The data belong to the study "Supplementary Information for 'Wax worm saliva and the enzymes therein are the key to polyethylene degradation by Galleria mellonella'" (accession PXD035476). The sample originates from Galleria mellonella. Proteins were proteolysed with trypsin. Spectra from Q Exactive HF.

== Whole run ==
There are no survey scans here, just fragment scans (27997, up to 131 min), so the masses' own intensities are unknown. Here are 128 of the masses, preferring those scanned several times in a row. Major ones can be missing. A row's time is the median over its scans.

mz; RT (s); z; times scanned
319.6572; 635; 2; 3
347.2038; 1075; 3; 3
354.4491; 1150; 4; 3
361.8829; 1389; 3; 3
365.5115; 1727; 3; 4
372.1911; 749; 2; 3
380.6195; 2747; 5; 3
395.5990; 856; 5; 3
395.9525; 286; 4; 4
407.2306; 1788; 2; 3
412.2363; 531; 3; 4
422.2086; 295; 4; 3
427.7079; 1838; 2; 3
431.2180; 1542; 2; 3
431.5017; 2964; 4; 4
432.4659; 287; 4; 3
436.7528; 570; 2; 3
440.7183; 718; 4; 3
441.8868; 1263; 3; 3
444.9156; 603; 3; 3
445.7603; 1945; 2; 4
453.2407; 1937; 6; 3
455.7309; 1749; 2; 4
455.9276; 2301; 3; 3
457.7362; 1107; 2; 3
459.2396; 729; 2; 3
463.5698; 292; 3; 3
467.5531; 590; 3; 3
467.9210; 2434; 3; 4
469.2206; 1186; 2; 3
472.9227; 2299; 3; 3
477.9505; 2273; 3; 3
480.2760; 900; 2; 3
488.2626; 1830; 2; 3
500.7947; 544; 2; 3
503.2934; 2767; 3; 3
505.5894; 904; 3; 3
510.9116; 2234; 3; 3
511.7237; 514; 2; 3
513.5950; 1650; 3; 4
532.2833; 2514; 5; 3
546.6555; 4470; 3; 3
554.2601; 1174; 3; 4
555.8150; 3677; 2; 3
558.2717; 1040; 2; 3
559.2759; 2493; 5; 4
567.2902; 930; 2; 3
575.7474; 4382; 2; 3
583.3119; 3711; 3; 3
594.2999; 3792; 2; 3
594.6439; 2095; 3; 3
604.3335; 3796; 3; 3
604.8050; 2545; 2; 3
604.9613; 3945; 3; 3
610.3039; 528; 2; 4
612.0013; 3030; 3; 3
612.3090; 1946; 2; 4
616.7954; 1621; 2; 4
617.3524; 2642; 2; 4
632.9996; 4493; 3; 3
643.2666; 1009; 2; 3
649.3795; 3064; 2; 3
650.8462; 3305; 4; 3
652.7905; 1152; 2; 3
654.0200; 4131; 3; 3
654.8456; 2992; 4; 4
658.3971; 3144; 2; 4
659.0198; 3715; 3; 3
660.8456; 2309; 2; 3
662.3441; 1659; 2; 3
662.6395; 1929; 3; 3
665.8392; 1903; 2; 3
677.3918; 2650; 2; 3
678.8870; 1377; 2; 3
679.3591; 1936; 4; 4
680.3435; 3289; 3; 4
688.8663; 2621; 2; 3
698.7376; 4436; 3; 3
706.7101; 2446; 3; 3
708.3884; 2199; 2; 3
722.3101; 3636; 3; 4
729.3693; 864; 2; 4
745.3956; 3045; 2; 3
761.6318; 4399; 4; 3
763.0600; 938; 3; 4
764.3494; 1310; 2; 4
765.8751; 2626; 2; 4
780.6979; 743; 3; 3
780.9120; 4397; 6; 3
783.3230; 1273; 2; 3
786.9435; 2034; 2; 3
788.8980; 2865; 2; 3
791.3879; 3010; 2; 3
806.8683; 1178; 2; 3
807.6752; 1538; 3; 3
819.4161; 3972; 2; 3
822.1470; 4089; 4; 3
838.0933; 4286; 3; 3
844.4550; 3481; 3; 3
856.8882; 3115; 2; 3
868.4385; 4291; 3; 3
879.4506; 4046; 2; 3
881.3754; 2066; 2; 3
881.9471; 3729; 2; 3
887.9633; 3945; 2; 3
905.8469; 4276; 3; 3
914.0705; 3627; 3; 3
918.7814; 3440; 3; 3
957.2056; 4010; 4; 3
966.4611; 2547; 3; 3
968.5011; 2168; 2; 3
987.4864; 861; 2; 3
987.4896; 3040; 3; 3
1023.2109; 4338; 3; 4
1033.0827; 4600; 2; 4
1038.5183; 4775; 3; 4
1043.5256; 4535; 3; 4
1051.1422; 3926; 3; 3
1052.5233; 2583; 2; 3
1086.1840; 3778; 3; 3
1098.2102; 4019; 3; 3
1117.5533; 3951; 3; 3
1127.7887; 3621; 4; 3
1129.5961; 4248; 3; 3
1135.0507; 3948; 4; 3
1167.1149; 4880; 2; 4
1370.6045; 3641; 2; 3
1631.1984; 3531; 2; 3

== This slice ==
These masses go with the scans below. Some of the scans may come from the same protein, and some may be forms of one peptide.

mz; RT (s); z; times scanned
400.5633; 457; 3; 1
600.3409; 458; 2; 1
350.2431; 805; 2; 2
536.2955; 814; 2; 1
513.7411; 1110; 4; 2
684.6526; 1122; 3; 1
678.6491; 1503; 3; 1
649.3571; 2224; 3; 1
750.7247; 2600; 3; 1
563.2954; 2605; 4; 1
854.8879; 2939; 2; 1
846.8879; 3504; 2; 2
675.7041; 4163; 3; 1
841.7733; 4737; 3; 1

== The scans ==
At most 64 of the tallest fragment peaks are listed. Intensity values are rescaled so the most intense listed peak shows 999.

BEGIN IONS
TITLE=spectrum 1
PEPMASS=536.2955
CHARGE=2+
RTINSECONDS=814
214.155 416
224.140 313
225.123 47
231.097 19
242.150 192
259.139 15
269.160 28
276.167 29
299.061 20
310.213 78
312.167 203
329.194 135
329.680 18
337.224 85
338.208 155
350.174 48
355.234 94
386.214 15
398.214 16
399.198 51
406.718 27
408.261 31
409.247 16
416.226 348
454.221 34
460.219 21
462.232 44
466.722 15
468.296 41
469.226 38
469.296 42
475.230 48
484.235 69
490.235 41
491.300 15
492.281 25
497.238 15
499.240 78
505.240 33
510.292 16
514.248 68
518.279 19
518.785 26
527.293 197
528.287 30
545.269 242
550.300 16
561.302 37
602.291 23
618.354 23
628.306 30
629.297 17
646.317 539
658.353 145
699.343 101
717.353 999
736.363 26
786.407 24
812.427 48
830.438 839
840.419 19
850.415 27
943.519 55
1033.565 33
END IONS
Peptide candidates:
#1 QLIATESPGR, probability 0.99
Peaks accounted for: 329.19 [y3+], 416.23 [y4+], 545.27 [y5+], 646.32 [y6+], 717.35 [y7+], 830.44 [y8+], 943.52 [y9+], 242.15 [b2+], 355.23 [b3+], 312.17 [y3-NH3+], 398.21 [y4-H2O+], 399.20 [y4-NH3+], 628.31 [y6-H2O+], 699.34 [y7-H2O+], 350.17 [y7-H2O++], 812.43 [y8-H2O+], 406.72 [y8-H2O++], 224.14 [b2-H2O+], 225.12 [b2-NH3+], 337.22 [b3-H2O+], 338.21 [b3-NH3+], 408.26 [b4-H2O+], 409.25 [b4-NH3+], 510.29 [b5-NH3+], 214.16 [a2+], 527.29 [precursor-H2O++], 231.10 [int TE]

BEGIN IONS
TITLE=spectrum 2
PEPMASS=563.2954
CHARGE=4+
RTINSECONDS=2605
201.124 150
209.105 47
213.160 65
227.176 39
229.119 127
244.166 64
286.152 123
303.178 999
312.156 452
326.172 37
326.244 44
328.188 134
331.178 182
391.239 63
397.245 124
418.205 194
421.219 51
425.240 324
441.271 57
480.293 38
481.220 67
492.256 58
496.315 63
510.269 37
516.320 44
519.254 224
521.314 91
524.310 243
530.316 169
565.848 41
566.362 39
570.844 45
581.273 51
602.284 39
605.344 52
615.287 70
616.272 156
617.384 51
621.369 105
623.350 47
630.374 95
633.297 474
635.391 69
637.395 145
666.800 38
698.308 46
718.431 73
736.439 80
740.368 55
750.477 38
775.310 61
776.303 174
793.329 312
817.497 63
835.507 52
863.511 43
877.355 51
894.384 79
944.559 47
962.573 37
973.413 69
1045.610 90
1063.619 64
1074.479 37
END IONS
Peptide candidates:
#1 PVDLVIIAHTVTPTC[+57.0215]NTDQR, probability 0.99
Peaks accounted for: 303.18 [y2+], 418.21 [y3+], 519.25 [y4+], 633.30 [y5+], 793.33 [y6+], 894.38 [y7+], 312.16 [b3+], 425.24 [b4+], 524.31 [b5+], 637.40 [b6+], 750.48 [b7+], 530.32 [b10++], 630.37 [b12++], 286.15 [y2-NH3+], 615.29 [y5-H2O+], 616.27 [y5-NH3+], 776.30 [y6-NH3+], 877.36 [y7-NH3+], 973.41 [y8-H2O+], 521.31 [b10-H2O++], 570.84 [b11-H2O++], 621.37 [b12-H2O++], 397.25 [a4+], 496.32 [a5+], 201.12 [int TV], 209.11 [int AH], 213.16 [int LV], 227.18 [int II], 229.12 [int DL], 326.24 [int LVI], 328.19 [int VDL], 441.27 [int DLVI]

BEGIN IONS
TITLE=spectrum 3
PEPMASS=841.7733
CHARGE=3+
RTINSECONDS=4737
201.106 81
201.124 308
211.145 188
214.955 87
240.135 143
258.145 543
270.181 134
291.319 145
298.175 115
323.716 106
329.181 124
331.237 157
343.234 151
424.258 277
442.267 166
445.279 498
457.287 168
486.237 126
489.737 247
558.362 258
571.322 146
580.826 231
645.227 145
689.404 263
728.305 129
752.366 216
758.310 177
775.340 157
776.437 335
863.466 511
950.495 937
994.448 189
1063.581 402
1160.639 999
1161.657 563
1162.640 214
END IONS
Peptide candidates:
#1 SLGIAFLGNFNNDPLSSSMINALK, probability 0.99
Peaks accounted for: 331.24 [y3+], 445.28 [y4+], 558.36 [y5+], 689.40 [y6+], 776.44 [y7+], 863.47 [y8+], 950.50 [y9+], 1063.58 [y10+], 1160.64 [y11+], 580.83 [y11++], 201.12 [b2+], 258.15 [b3+], 442.27 [b5+], 240.14 [b3-H2O+], 424.26 [b5-H2O+], 571.32 [b6-H2O+], 211.15 [int PL], 298.18 [int PLS]

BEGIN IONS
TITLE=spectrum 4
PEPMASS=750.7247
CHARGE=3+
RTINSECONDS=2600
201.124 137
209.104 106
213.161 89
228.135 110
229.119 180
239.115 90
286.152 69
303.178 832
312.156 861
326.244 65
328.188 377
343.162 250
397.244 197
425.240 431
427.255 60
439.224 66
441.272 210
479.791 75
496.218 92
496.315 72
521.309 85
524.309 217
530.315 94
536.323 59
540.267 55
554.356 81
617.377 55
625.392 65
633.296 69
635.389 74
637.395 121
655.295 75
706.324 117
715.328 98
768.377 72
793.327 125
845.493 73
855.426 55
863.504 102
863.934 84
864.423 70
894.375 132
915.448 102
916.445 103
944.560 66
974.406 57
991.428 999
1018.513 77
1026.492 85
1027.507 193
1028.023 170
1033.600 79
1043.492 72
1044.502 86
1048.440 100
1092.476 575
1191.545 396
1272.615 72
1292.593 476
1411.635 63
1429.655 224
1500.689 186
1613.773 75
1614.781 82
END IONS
The same neutral mass as scan 2, in a different charge state and at about the same time. Recurring here: scan 2's b4+, b5+, b6+, b10++, y2+, y5+, y6+ and y7+.
Peptide candidates:
#1 PVDLVIIAHTVTPTC[+57.0215]NTDQR, probability 0.99
Peaks accounted for: 303.18 [y2+], 633.30 [y5+], 793.33 [y6+], 894.38 [y7+], 991.43 [y8+], 496.22 [y8++], 1092.48 [y9+], 1191.55 [y10+], 1292.59 [y11+], 1429.66 [y12+], 715.33 [y12++], 1500.69 [y13+], 1613.77 [y14+], 863.93 [y15++], 312.16 [b3+], 425.24 [b4+], 524.31 [b5+], 637.40 [b6+], 479.79 [b9++], 530.32 [b10++], 286.15 [y2-NH3+], 974.41 [y8-NH3+], 1411.64 [y12-H2O+], 706.32 [y12-H2O++], 855.43 [y15-NH3++], 1018.51 [y18-H2O++], 521.31 [b10-H2O++], 397.24 [a4+], 496.32 [a5+], 201.12 [int TV], 209.10 [int AH], 213.16 [int LV], 229.12 [int DL], 239.12 [int HT], 326.24 [int LVI], 328.19 [int VDL], 427.26 [int VDLV], 441.27 [int DLVI], 1614.78 [y14+ 13C]

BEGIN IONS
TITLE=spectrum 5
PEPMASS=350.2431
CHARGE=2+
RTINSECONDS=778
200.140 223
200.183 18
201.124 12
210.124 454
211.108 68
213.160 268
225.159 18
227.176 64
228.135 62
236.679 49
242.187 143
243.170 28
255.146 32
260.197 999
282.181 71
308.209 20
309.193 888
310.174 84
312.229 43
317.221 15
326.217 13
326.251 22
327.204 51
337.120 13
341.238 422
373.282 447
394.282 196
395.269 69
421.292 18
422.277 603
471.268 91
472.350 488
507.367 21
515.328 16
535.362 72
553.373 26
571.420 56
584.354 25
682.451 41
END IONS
Peptide candidates:
#1 VLGLGLK, probability 0.25
Peaks accounted for: 260.20 [y2+], 317.22 [y3+], 213.16 [b2+], 553.37 [b6+], 243.17 [y2-NH3+], 422.28 [b5-H2O+], 535.36 [b6-H2O+], 242.19 [a3+], 341.24 [precursor-H2O++], 228.14 [int GLG]

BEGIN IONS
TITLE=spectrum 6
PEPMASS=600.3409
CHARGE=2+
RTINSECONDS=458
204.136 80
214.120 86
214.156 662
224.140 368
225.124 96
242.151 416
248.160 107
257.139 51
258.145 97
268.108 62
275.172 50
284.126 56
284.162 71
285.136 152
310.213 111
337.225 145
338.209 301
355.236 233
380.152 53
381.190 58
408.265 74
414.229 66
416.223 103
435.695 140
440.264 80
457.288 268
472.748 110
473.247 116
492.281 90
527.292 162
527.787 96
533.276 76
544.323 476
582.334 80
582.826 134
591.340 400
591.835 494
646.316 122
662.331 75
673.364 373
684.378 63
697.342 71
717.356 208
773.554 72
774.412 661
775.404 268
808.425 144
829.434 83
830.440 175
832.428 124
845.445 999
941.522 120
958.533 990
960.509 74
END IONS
Compared with scan 1, this peptide measures about 128.09 Da heavier. Shared peaks include scan 1's b2+ and b3+. Shifted by that mass: scan 1's y3+ to 457.29 (y4+ here), y4+ to 544.32 (y5+ here), y5+ to 673.36 (y6+ here), y6+ to 774.41 (y7+ here), y7+ to 845.45 (y8+ here).
Peptide candidates:
#1 QLIATESPGRK, probability 0.99
Peaks accounted for: 457.29 [y4+], 544.32 [y5+], 673.36 [y6+], 774.41 [y7+], 845.45 [y8+], 958.53 [y9+], 242.15 [b2+], 355.24 [b3+], 527.29 [b10++], 440.26 [y4-NH3+], 224.14 [b2-H2O+], 225.12 [b2-NH3+], 337.23 [b3-H2O+], 338.21 [b3-NH3+], 408.27 [b4-H2O+], 214.16 [a2+], 591.34 [precursor-H2O++]

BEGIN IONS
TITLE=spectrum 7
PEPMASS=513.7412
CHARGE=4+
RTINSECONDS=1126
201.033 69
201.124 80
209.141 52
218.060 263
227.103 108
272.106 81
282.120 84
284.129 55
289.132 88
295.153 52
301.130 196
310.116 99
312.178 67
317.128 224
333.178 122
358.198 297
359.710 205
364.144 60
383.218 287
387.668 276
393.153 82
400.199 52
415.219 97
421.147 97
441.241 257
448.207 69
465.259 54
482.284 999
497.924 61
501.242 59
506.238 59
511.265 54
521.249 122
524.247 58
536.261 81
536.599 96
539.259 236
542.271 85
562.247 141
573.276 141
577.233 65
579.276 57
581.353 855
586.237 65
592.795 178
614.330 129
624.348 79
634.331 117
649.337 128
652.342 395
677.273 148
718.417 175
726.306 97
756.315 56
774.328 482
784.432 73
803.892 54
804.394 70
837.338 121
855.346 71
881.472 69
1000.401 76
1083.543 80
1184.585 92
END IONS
Peptide candidates:
#1 C[+57.0215]GVEN[+0.9840]GHLTSDYHVVAHR, probability 0.95
Peaks accounted for: 312.18 [y2+], 383.22 [y3+], 482.28 [y4+], 581.35 [y5+], 718.42 [y6+], 359.71 [y6++], 881.47 [y7+], 441.24 [y7++], 1083.54 [y9+], 542.27 [y9++], 1184.59 [y10+], 592.80 [y10++], 649.34 [y11++], 497.92 [y13+++], 803.89 [y14++], 536.26 [y14+++], 579.28 [y15+++], 218.06 [b2+], 317.13 [b3+], 586.24 [b11++], 295.15 [y2-NH3+], 465.26 [y4-NH3+], 577.23 [b11-H2O++], 289.13 [a3+], 301.13 [int YH], 310.12 [int N[+0.9840]GH], 400.20 [int YHV], 536.60 [y14+++ 13C], 804.39 [y14++ 13C]

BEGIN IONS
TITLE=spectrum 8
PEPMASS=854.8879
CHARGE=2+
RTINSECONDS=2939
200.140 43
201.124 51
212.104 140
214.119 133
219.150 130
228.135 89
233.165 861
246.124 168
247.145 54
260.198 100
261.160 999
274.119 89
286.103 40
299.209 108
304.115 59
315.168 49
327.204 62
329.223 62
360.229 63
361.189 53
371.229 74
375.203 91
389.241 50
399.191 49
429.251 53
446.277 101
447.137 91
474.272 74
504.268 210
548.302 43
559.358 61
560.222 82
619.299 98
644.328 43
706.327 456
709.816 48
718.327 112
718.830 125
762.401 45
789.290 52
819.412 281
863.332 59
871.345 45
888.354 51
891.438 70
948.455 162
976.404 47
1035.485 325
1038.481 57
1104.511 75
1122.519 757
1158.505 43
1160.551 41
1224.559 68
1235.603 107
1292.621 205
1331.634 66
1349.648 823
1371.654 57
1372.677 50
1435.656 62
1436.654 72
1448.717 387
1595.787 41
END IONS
Peptide candidates:
#1 SWPNWM[+15.9949]EDVSSIKN, probability 0.99
Peaks accounted for: 261.16 [y2+], 548.30 [y5+], 762.40 [y7+], 891.44 [y8+], 1038.48 [y9+], 1224.56 [y10+], 1435.66 [y12+], 718.33 [y12++], 274.12 [b2+], 1371.65 [y12-CH4SO+], 709.82 [y12-NH3++], 246.12 [a2+], 718.83 [y12++ 13C], 1436.65 [y12+ 13C]
Apparently also in the isolation window: IFVGGLSSEISDDEIK (2+, m/z 854.94): 260.20 [y2+], 360.23 [b3+], 389.24 [y3+], 474.27 [b5+], 504.27 [y4+], 619.30 [y5+], 706.33 [y6+], 819.41 [y7+], 948.46 [y8+], 1035.49 [y9+], 1122.52 [y10+], 1235.60 [y11+], 1292.62 [y12+], 1349.65 [y13+], 1448.72 [y14+], 1595.79 [y15+]

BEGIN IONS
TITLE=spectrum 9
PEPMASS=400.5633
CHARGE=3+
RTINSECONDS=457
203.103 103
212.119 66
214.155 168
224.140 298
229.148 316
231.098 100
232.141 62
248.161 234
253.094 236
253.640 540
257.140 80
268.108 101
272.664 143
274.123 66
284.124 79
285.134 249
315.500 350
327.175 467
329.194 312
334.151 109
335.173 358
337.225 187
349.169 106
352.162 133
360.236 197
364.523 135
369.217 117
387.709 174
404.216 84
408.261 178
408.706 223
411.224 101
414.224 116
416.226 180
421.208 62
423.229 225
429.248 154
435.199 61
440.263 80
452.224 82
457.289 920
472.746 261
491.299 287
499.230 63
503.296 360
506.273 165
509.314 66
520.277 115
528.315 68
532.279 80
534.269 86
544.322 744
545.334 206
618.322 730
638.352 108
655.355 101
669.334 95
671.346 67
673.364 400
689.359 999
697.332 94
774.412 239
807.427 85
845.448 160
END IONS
Same neutral mass as scan 6, at another charge and at about the same time. Shared peaks include that scan's y4+, y5+, y6+, y7+ and y8+.
Peptide candidates:
#1 QLIATESPGRK, probability 0.99
Peaks accounted for: 360.24 [y3+], 457.29 [y4+], 229.15 [y4++], 544.32 [y5+], 272.66 [y5++], 673.36 [y6+], 774.41 [y7+], 387.71 [y7++], 845.45 [y8+], 423.23 [y8++], 440.26 [y4-NH3+], 655.36 [y6-H2O+], 414.22 [y8-H2O++], 224.14 [b2-H2O+], 337.23 [b3-H2O+], 408.26 [b4-H2O+], 509.31 [b5-H2O+], 638.35 [b6-H2O+], 214.16 [a2+]

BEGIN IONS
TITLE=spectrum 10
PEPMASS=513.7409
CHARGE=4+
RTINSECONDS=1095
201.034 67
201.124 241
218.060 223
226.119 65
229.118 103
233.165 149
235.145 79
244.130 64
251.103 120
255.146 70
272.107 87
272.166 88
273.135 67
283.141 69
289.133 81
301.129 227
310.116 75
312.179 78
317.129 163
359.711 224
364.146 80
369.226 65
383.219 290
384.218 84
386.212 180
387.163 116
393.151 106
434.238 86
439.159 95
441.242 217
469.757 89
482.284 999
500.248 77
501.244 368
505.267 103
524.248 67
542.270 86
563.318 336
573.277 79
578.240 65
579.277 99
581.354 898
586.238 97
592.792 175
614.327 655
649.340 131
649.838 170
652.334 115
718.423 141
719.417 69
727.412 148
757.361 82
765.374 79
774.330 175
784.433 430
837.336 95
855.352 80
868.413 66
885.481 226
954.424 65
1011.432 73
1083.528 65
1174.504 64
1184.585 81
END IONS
The same precursor as scan 7. The peaks in common include scan 7's y6++, y7++, y9+, y9++, y10+, y10++, y11++ and y15+++.
Peptide candidates:
#1 C[+57.0215]GVEN[+0.9840]GHLTSDYHVVAHR, probability 0.95
Peaks accounted for: 312.18 [y2+], 383.22 [y3+], 482.28 [y4+], 581.35 [y5+], 718.42 [y6+], 359.71 [y6++], 441.24 [y7++], 1083.53 [y9+], 542.27 [y9++], 1184.59 [y10+], 592.79 [y10++], 649.34 [y11++], 868.41 [y15++], 579.28 [y15+++], 218.06 [b2+], 317.13 [b3+], 586.24 [b11++], 289.13 [a3+], 201.12 [int VE-CO], 229.12 [int VE], 273.14 [int YH-CO], 301.13 [int YH], 310.12 [int N[+0.9840]GH], 439.16 [int EN[+0.9840]GH], 649.84 [y11++ 13C]

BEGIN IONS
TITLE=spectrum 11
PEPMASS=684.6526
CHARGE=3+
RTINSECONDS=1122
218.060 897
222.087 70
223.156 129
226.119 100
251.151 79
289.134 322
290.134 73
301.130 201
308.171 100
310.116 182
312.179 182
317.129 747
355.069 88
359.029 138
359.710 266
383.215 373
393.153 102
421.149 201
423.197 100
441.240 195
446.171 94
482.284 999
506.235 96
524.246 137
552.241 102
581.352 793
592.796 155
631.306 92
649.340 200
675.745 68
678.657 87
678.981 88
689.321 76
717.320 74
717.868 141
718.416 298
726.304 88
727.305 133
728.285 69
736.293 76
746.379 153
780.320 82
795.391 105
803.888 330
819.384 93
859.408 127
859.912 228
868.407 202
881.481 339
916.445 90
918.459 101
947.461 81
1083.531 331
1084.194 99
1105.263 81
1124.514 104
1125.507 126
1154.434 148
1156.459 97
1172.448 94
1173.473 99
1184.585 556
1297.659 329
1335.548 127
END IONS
The same neutral mass as scan 7, at another charge and at about the same time. Recurring here: that scan's y6++, y7+, y7++, y9+, y10+, y10++, y11++ and y14++.
Peptide candidates:
#1 C[+57.0215]GVEN[+0.9840]GHLTSDYHVVAHR, probability 0.99
Peaks accounted for: 312.18 [y2+], 383.22 [y3+], 482.28 [y4+], 581.35 [y5+], 718.42 [y6+], 359.71 [y6++], 881.48 [y7+], 441.24 [y7++], 1083.53 [y9+], 1184.59 [y10+], 592.80 [y10++], 1297.66 [y11+], 649.34 [y11++], 717.87 [y12++], 746.38 [y13++], 803.89 [y14++], 868.41 [y15++], 631.31 [y17+++], 218.06 [b2+], 317.13 [b3+], 446.17 [b4+], 736.29 [b13++], 859.41 [y15-H2O++], 1154.43 [b11-NH3+], 727.31 [b13-H2O++], 289.13 [a3+], 678.66 [precursor-H2O+++], 678.98 [precursor-NH3+++], 223.16 [int HL-CO], 251.15 [int HL], 301.13 [int YH], 308.17 [int GHL], 310.12 [int N[+0.9840]GH], 423.20 [int N[+0.9840]GHL], 859.91 [y15-H2O++ 13C]

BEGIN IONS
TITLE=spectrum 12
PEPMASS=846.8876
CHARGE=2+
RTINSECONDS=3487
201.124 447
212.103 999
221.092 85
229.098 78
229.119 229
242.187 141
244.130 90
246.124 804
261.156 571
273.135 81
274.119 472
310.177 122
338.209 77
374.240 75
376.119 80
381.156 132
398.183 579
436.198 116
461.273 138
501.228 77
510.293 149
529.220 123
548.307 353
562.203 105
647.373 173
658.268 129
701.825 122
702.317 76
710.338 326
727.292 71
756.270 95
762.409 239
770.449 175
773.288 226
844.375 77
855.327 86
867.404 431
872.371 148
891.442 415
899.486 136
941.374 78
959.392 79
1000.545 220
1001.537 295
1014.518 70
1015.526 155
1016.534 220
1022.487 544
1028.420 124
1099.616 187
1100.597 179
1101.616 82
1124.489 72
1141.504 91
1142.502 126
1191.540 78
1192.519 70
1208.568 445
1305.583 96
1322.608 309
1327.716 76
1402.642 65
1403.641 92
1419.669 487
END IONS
Relative to scan 8, this peptide measures about 16.00 Da lighter. Shared peaks include that scan's b2+, y2+, y5+, y7+ and y8+. Shifted by that mass, divided by the ion's charge: that scan's y9+ to 1022.49, y10+ to 1208.57, y12+ to 1419.67, y12++ to 710.34.
Peptide candidates:
#1 SWPNWMEDVSSIKN, probability 0.99
Peaks accounted for: 261.16 [y2+], 374.24 [y3+], 461.27 [y4+], 548.31 [y5+], 647.37 [y6+], 762.41 [y7+], 891.44 [y8+], 1022.49 [y9+], 1208.57 [y10+], 1322.61 [y11+], 1419.67 [y12+], 710.34 [y12++], 274.12 [b2+], 244.13 [y2-NH3+], 1191.54 [y10-NH3+], 1305.58 [y11-NH3+], 1402.64 [y12-NH3+], 701.83 [y12-NH3++], 246.12 [a2+], 201.12 [int SI], 212.10 [int PN], 242.19 [int IK], 376.12 [int MED], 398.18 [int WPN], 529.22 [int PNWM], 658.27 [int PNWME], 1403.64 [y12-NH3+ 13C]

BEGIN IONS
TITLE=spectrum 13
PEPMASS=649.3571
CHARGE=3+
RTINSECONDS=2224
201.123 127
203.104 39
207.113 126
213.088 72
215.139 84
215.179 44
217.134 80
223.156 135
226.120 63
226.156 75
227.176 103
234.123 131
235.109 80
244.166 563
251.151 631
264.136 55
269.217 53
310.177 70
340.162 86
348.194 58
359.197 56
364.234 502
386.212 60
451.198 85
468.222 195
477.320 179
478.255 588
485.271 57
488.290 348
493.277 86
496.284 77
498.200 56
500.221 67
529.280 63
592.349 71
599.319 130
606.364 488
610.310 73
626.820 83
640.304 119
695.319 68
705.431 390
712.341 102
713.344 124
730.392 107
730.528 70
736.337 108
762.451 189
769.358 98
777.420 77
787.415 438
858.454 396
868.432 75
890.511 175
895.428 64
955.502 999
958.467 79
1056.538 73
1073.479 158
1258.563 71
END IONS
Peptide candidates:
#1 LHIIEVGQTPAGNQPFPK, probability 0.99
Peaks accounted for: 244.17 [y2+], 488.29 [y4+], 730.39 [y6+], 787.42 [y7+], 858.45 [y8+], 955.50 [y9+], 478.26 [y9++], 1056.54 [y10+], 251.15 [b2+], 364.23 [b3+], 477.32 [b4+], 606.36 [b5+], 705.43 [b6+], 762.45 [b7+], 890.51 [b8+], 496.28 [b9++], 226.16 [y2-H2O+], 599.32 [y5-NH3+], 223.16 [a2+], 226.12 [int QP], 227.18 [int II], 340.16 [int NQP], 468.22 [int PAGNQ], 493.28 [int HIIE]

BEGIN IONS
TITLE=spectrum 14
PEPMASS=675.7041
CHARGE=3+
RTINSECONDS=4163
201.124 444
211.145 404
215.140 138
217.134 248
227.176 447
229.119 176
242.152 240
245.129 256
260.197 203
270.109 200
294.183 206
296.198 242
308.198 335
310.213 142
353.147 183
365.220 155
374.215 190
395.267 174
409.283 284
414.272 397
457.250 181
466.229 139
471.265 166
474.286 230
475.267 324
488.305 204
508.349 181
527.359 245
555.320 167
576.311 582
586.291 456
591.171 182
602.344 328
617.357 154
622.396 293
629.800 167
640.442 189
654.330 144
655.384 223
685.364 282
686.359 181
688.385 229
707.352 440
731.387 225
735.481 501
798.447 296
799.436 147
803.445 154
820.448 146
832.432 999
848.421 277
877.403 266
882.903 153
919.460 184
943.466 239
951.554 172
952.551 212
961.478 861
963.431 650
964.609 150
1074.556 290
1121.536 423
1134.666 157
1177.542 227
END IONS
Peptide candidates:
#1 LPVVVGGLLDVDC[+57.0215]AEDIIK, probability 0.99
Peaks accounted for: 260.20 [y2+], 488.31 [y4+], 617.36 [y5+], 688.39 [y6+], 848.42 [y7+], 963.43 [y8+], 1177.54 [y10+], 211.15 [b2+], 310.21 [b3+], 409.28 [b4+], 508.35 [b5+], 622.40 [b7+], 735.48 [b8+], 296.20 [int PVV], 395.27 [int PVVV]

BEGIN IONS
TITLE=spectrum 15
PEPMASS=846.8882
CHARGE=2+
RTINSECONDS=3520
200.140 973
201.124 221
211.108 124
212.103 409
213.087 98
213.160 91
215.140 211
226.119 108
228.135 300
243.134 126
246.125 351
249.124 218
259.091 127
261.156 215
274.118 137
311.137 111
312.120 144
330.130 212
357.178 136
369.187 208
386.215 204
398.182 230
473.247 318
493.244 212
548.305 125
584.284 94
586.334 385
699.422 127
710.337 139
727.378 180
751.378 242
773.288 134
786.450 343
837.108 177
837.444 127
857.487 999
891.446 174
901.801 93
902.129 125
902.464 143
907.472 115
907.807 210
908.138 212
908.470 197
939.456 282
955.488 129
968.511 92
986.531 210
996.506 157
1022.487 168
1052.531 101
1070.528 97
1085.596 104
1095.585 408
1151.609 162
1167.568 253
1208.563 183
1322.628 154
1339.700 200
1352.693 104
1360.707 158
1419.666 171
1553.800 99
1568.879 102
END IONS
Same precursor as scan 12. The peaks in common include that scan's y2+, y5+, y8+, y9+, y10+, y11+, y12+ and y12++.
Peptide candidates:
#1 SWPNWMEDVSSIKN, probability 0.90
Peaks accounted for: 261.16 [y2+], 548.31 [y5+], 891.45 [y8+], 1022.49 [y9+], 1208.56 [y10+], 1322.63 [y11+], 1419.67 [y12+], 710.34 [y12++], 274.12 [b2+], 246.13 [a2+]

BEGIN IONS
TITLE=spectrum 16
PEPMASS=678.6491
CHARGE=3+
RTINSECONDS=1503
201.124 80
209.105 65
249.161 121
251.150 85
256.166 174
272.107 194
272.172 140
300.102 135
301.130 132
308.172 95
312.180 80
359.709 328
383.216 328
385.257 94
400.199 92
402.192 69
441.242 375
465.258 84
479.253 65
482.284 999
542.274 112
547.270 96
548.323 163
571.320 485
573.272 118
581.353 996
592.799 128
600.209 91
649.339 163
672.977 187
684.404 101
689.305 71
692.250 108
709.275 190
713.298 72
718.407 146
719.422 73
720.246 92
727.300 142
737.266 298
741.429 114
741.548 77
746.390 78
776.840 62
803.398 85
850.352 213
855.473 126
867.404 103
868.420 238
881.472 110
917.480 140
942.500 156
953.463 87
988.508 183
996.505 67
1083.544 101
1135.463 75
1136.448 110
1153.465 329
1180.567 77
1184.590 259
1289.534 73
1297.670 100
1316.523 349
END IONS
Relative to scan 10, the neutral mass is about 18.01 Da lighter. Shared peaks include scan 10's y6+, y6++, y7++, y9+, y9++, y10+, y10++ and y11++.
Peptide candidates:
#1 C[+39.9949]GVENGHLTSDYHVVAHR, probability 0.70
Peaks accounted for: 312.18 [y2+], 383.22 [y3+], 482.28 [y4+], 581.35 [y5+], 718.41 [y6+], 359.71 [y6++], 881.47 [y7+], 441.24 [y7++], 996.51 [y8+], 1083.54 [y9+], 542.27 [y9++], 1184.59 [y10+], 592.80 [y10++], 1297.67 [y11+], 649.34 [y11++], 746.39 [y13++], 803.40 [y14++], 300.10 [b3+], 600.21 [b6+], 737.27 [b7+], 850.35 [b8+], 1153.47 [b11+], 1316.52 [b12+], 727.30 [b13++], 776.84 [b14++], 465.26 [y4-NH3+], 720.25 [b7-NH3+], 1135.46 [b11-H2O+], 1136.45 [b11-NH3+], 272.11 [a3+], 709.28 [a7+], 672.98 [precursor-NH3+++], 209.11 [int AH], 251.15 [int HL], 301.13 [int YH], 308.17 [int GHL], 400.20 [int YHV]

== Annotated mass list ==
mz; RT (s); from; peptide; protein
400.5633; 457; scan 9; QLIATESPGRK; Peptidoglycan-recognition protein (A0ABM3MXF7)
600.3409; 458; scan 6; QLIATESPGRK; Peptidoglycan-recognition protein (A0ABM3MXF7)
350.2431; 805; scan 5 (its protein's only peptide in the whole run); VLGLGLK (only a guess); Uncharacterized protein LOC128201915 (A0ABM3MY28), if the peptide is right (rests on one peptide)
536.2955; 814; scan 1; QLIATESPGR; Peptidoglycan-recognition protein (A0ABM3MXF7)
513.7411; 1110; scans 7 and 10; C[+57.0215]GVEN[+0.9840]GHLTSDYHVVAHR; Peptidoglycan-recognition protein (A0ABM3MXF7)
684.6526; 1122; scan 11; C[+57.0215]GVEN[+0.9840]GHLTSDYHVVAHR; Peptidoglycan-recognition protein (A0ABM3MXF7)
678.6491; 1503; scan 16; C[+39.9949]GVENGHLTSDYHVVAHR (uncertain); Peptidoglycan-recognition protein (A0ABM3MXF7), if the peptide is right
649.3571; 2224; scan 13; LHIIEVGQTPAGNQPFPK; Clathrin heavy chain (A0ABM3ML52)
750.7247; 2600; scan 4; PVDLVIIAHTVTPTC[+57.0215]NTDQR; Peptidoglycan-recognition protein (A0ABM3MXF7)
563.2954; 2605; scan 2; PVDLVIIAHTVTPTC[+57.0215]NTDQR; Peptidoglycan-recognition protein (A0ABM3MXF7)
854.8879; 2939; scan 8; SWPNWM[+15.9949]EDVSSIKN; Peptidoglycan-recognition protein (A0ABM3MXF7)
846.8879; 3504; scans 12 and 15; SWPNWMEDVSSIKN; Peptidoglycan-recognition protein (A0ABM3MXF7)
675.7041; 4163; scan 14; LPVVVGGLLDVDC[+57.0215]AEDIIK; Clathrin heavy chain (A0ABM3ML52)
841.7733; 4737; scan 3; SLGIAFLGNFNNDPLSSSMINALK; Peptidoglycan-recognition protein (A0ABM3MXF7)

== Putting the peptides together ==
- Scans 1, 2, 3, 4, 6, 7, 8, 9, 10, 11, 12 and 15: 6 peptides of Peptidoglycan-recognition protein (LOC113515510, A0ABM3MXF7). These scans cover residues 44-63, 116-139, 144-172 and 179-192 of its 192 residues. Scan 16 may belong here too.
- Scans 13 and 14: 2 peptides of Clathrin heavy chain (LOC113515193, A0ABM3ML52). These scans cover residues 234-251 and 818-836 of its 1682 residues.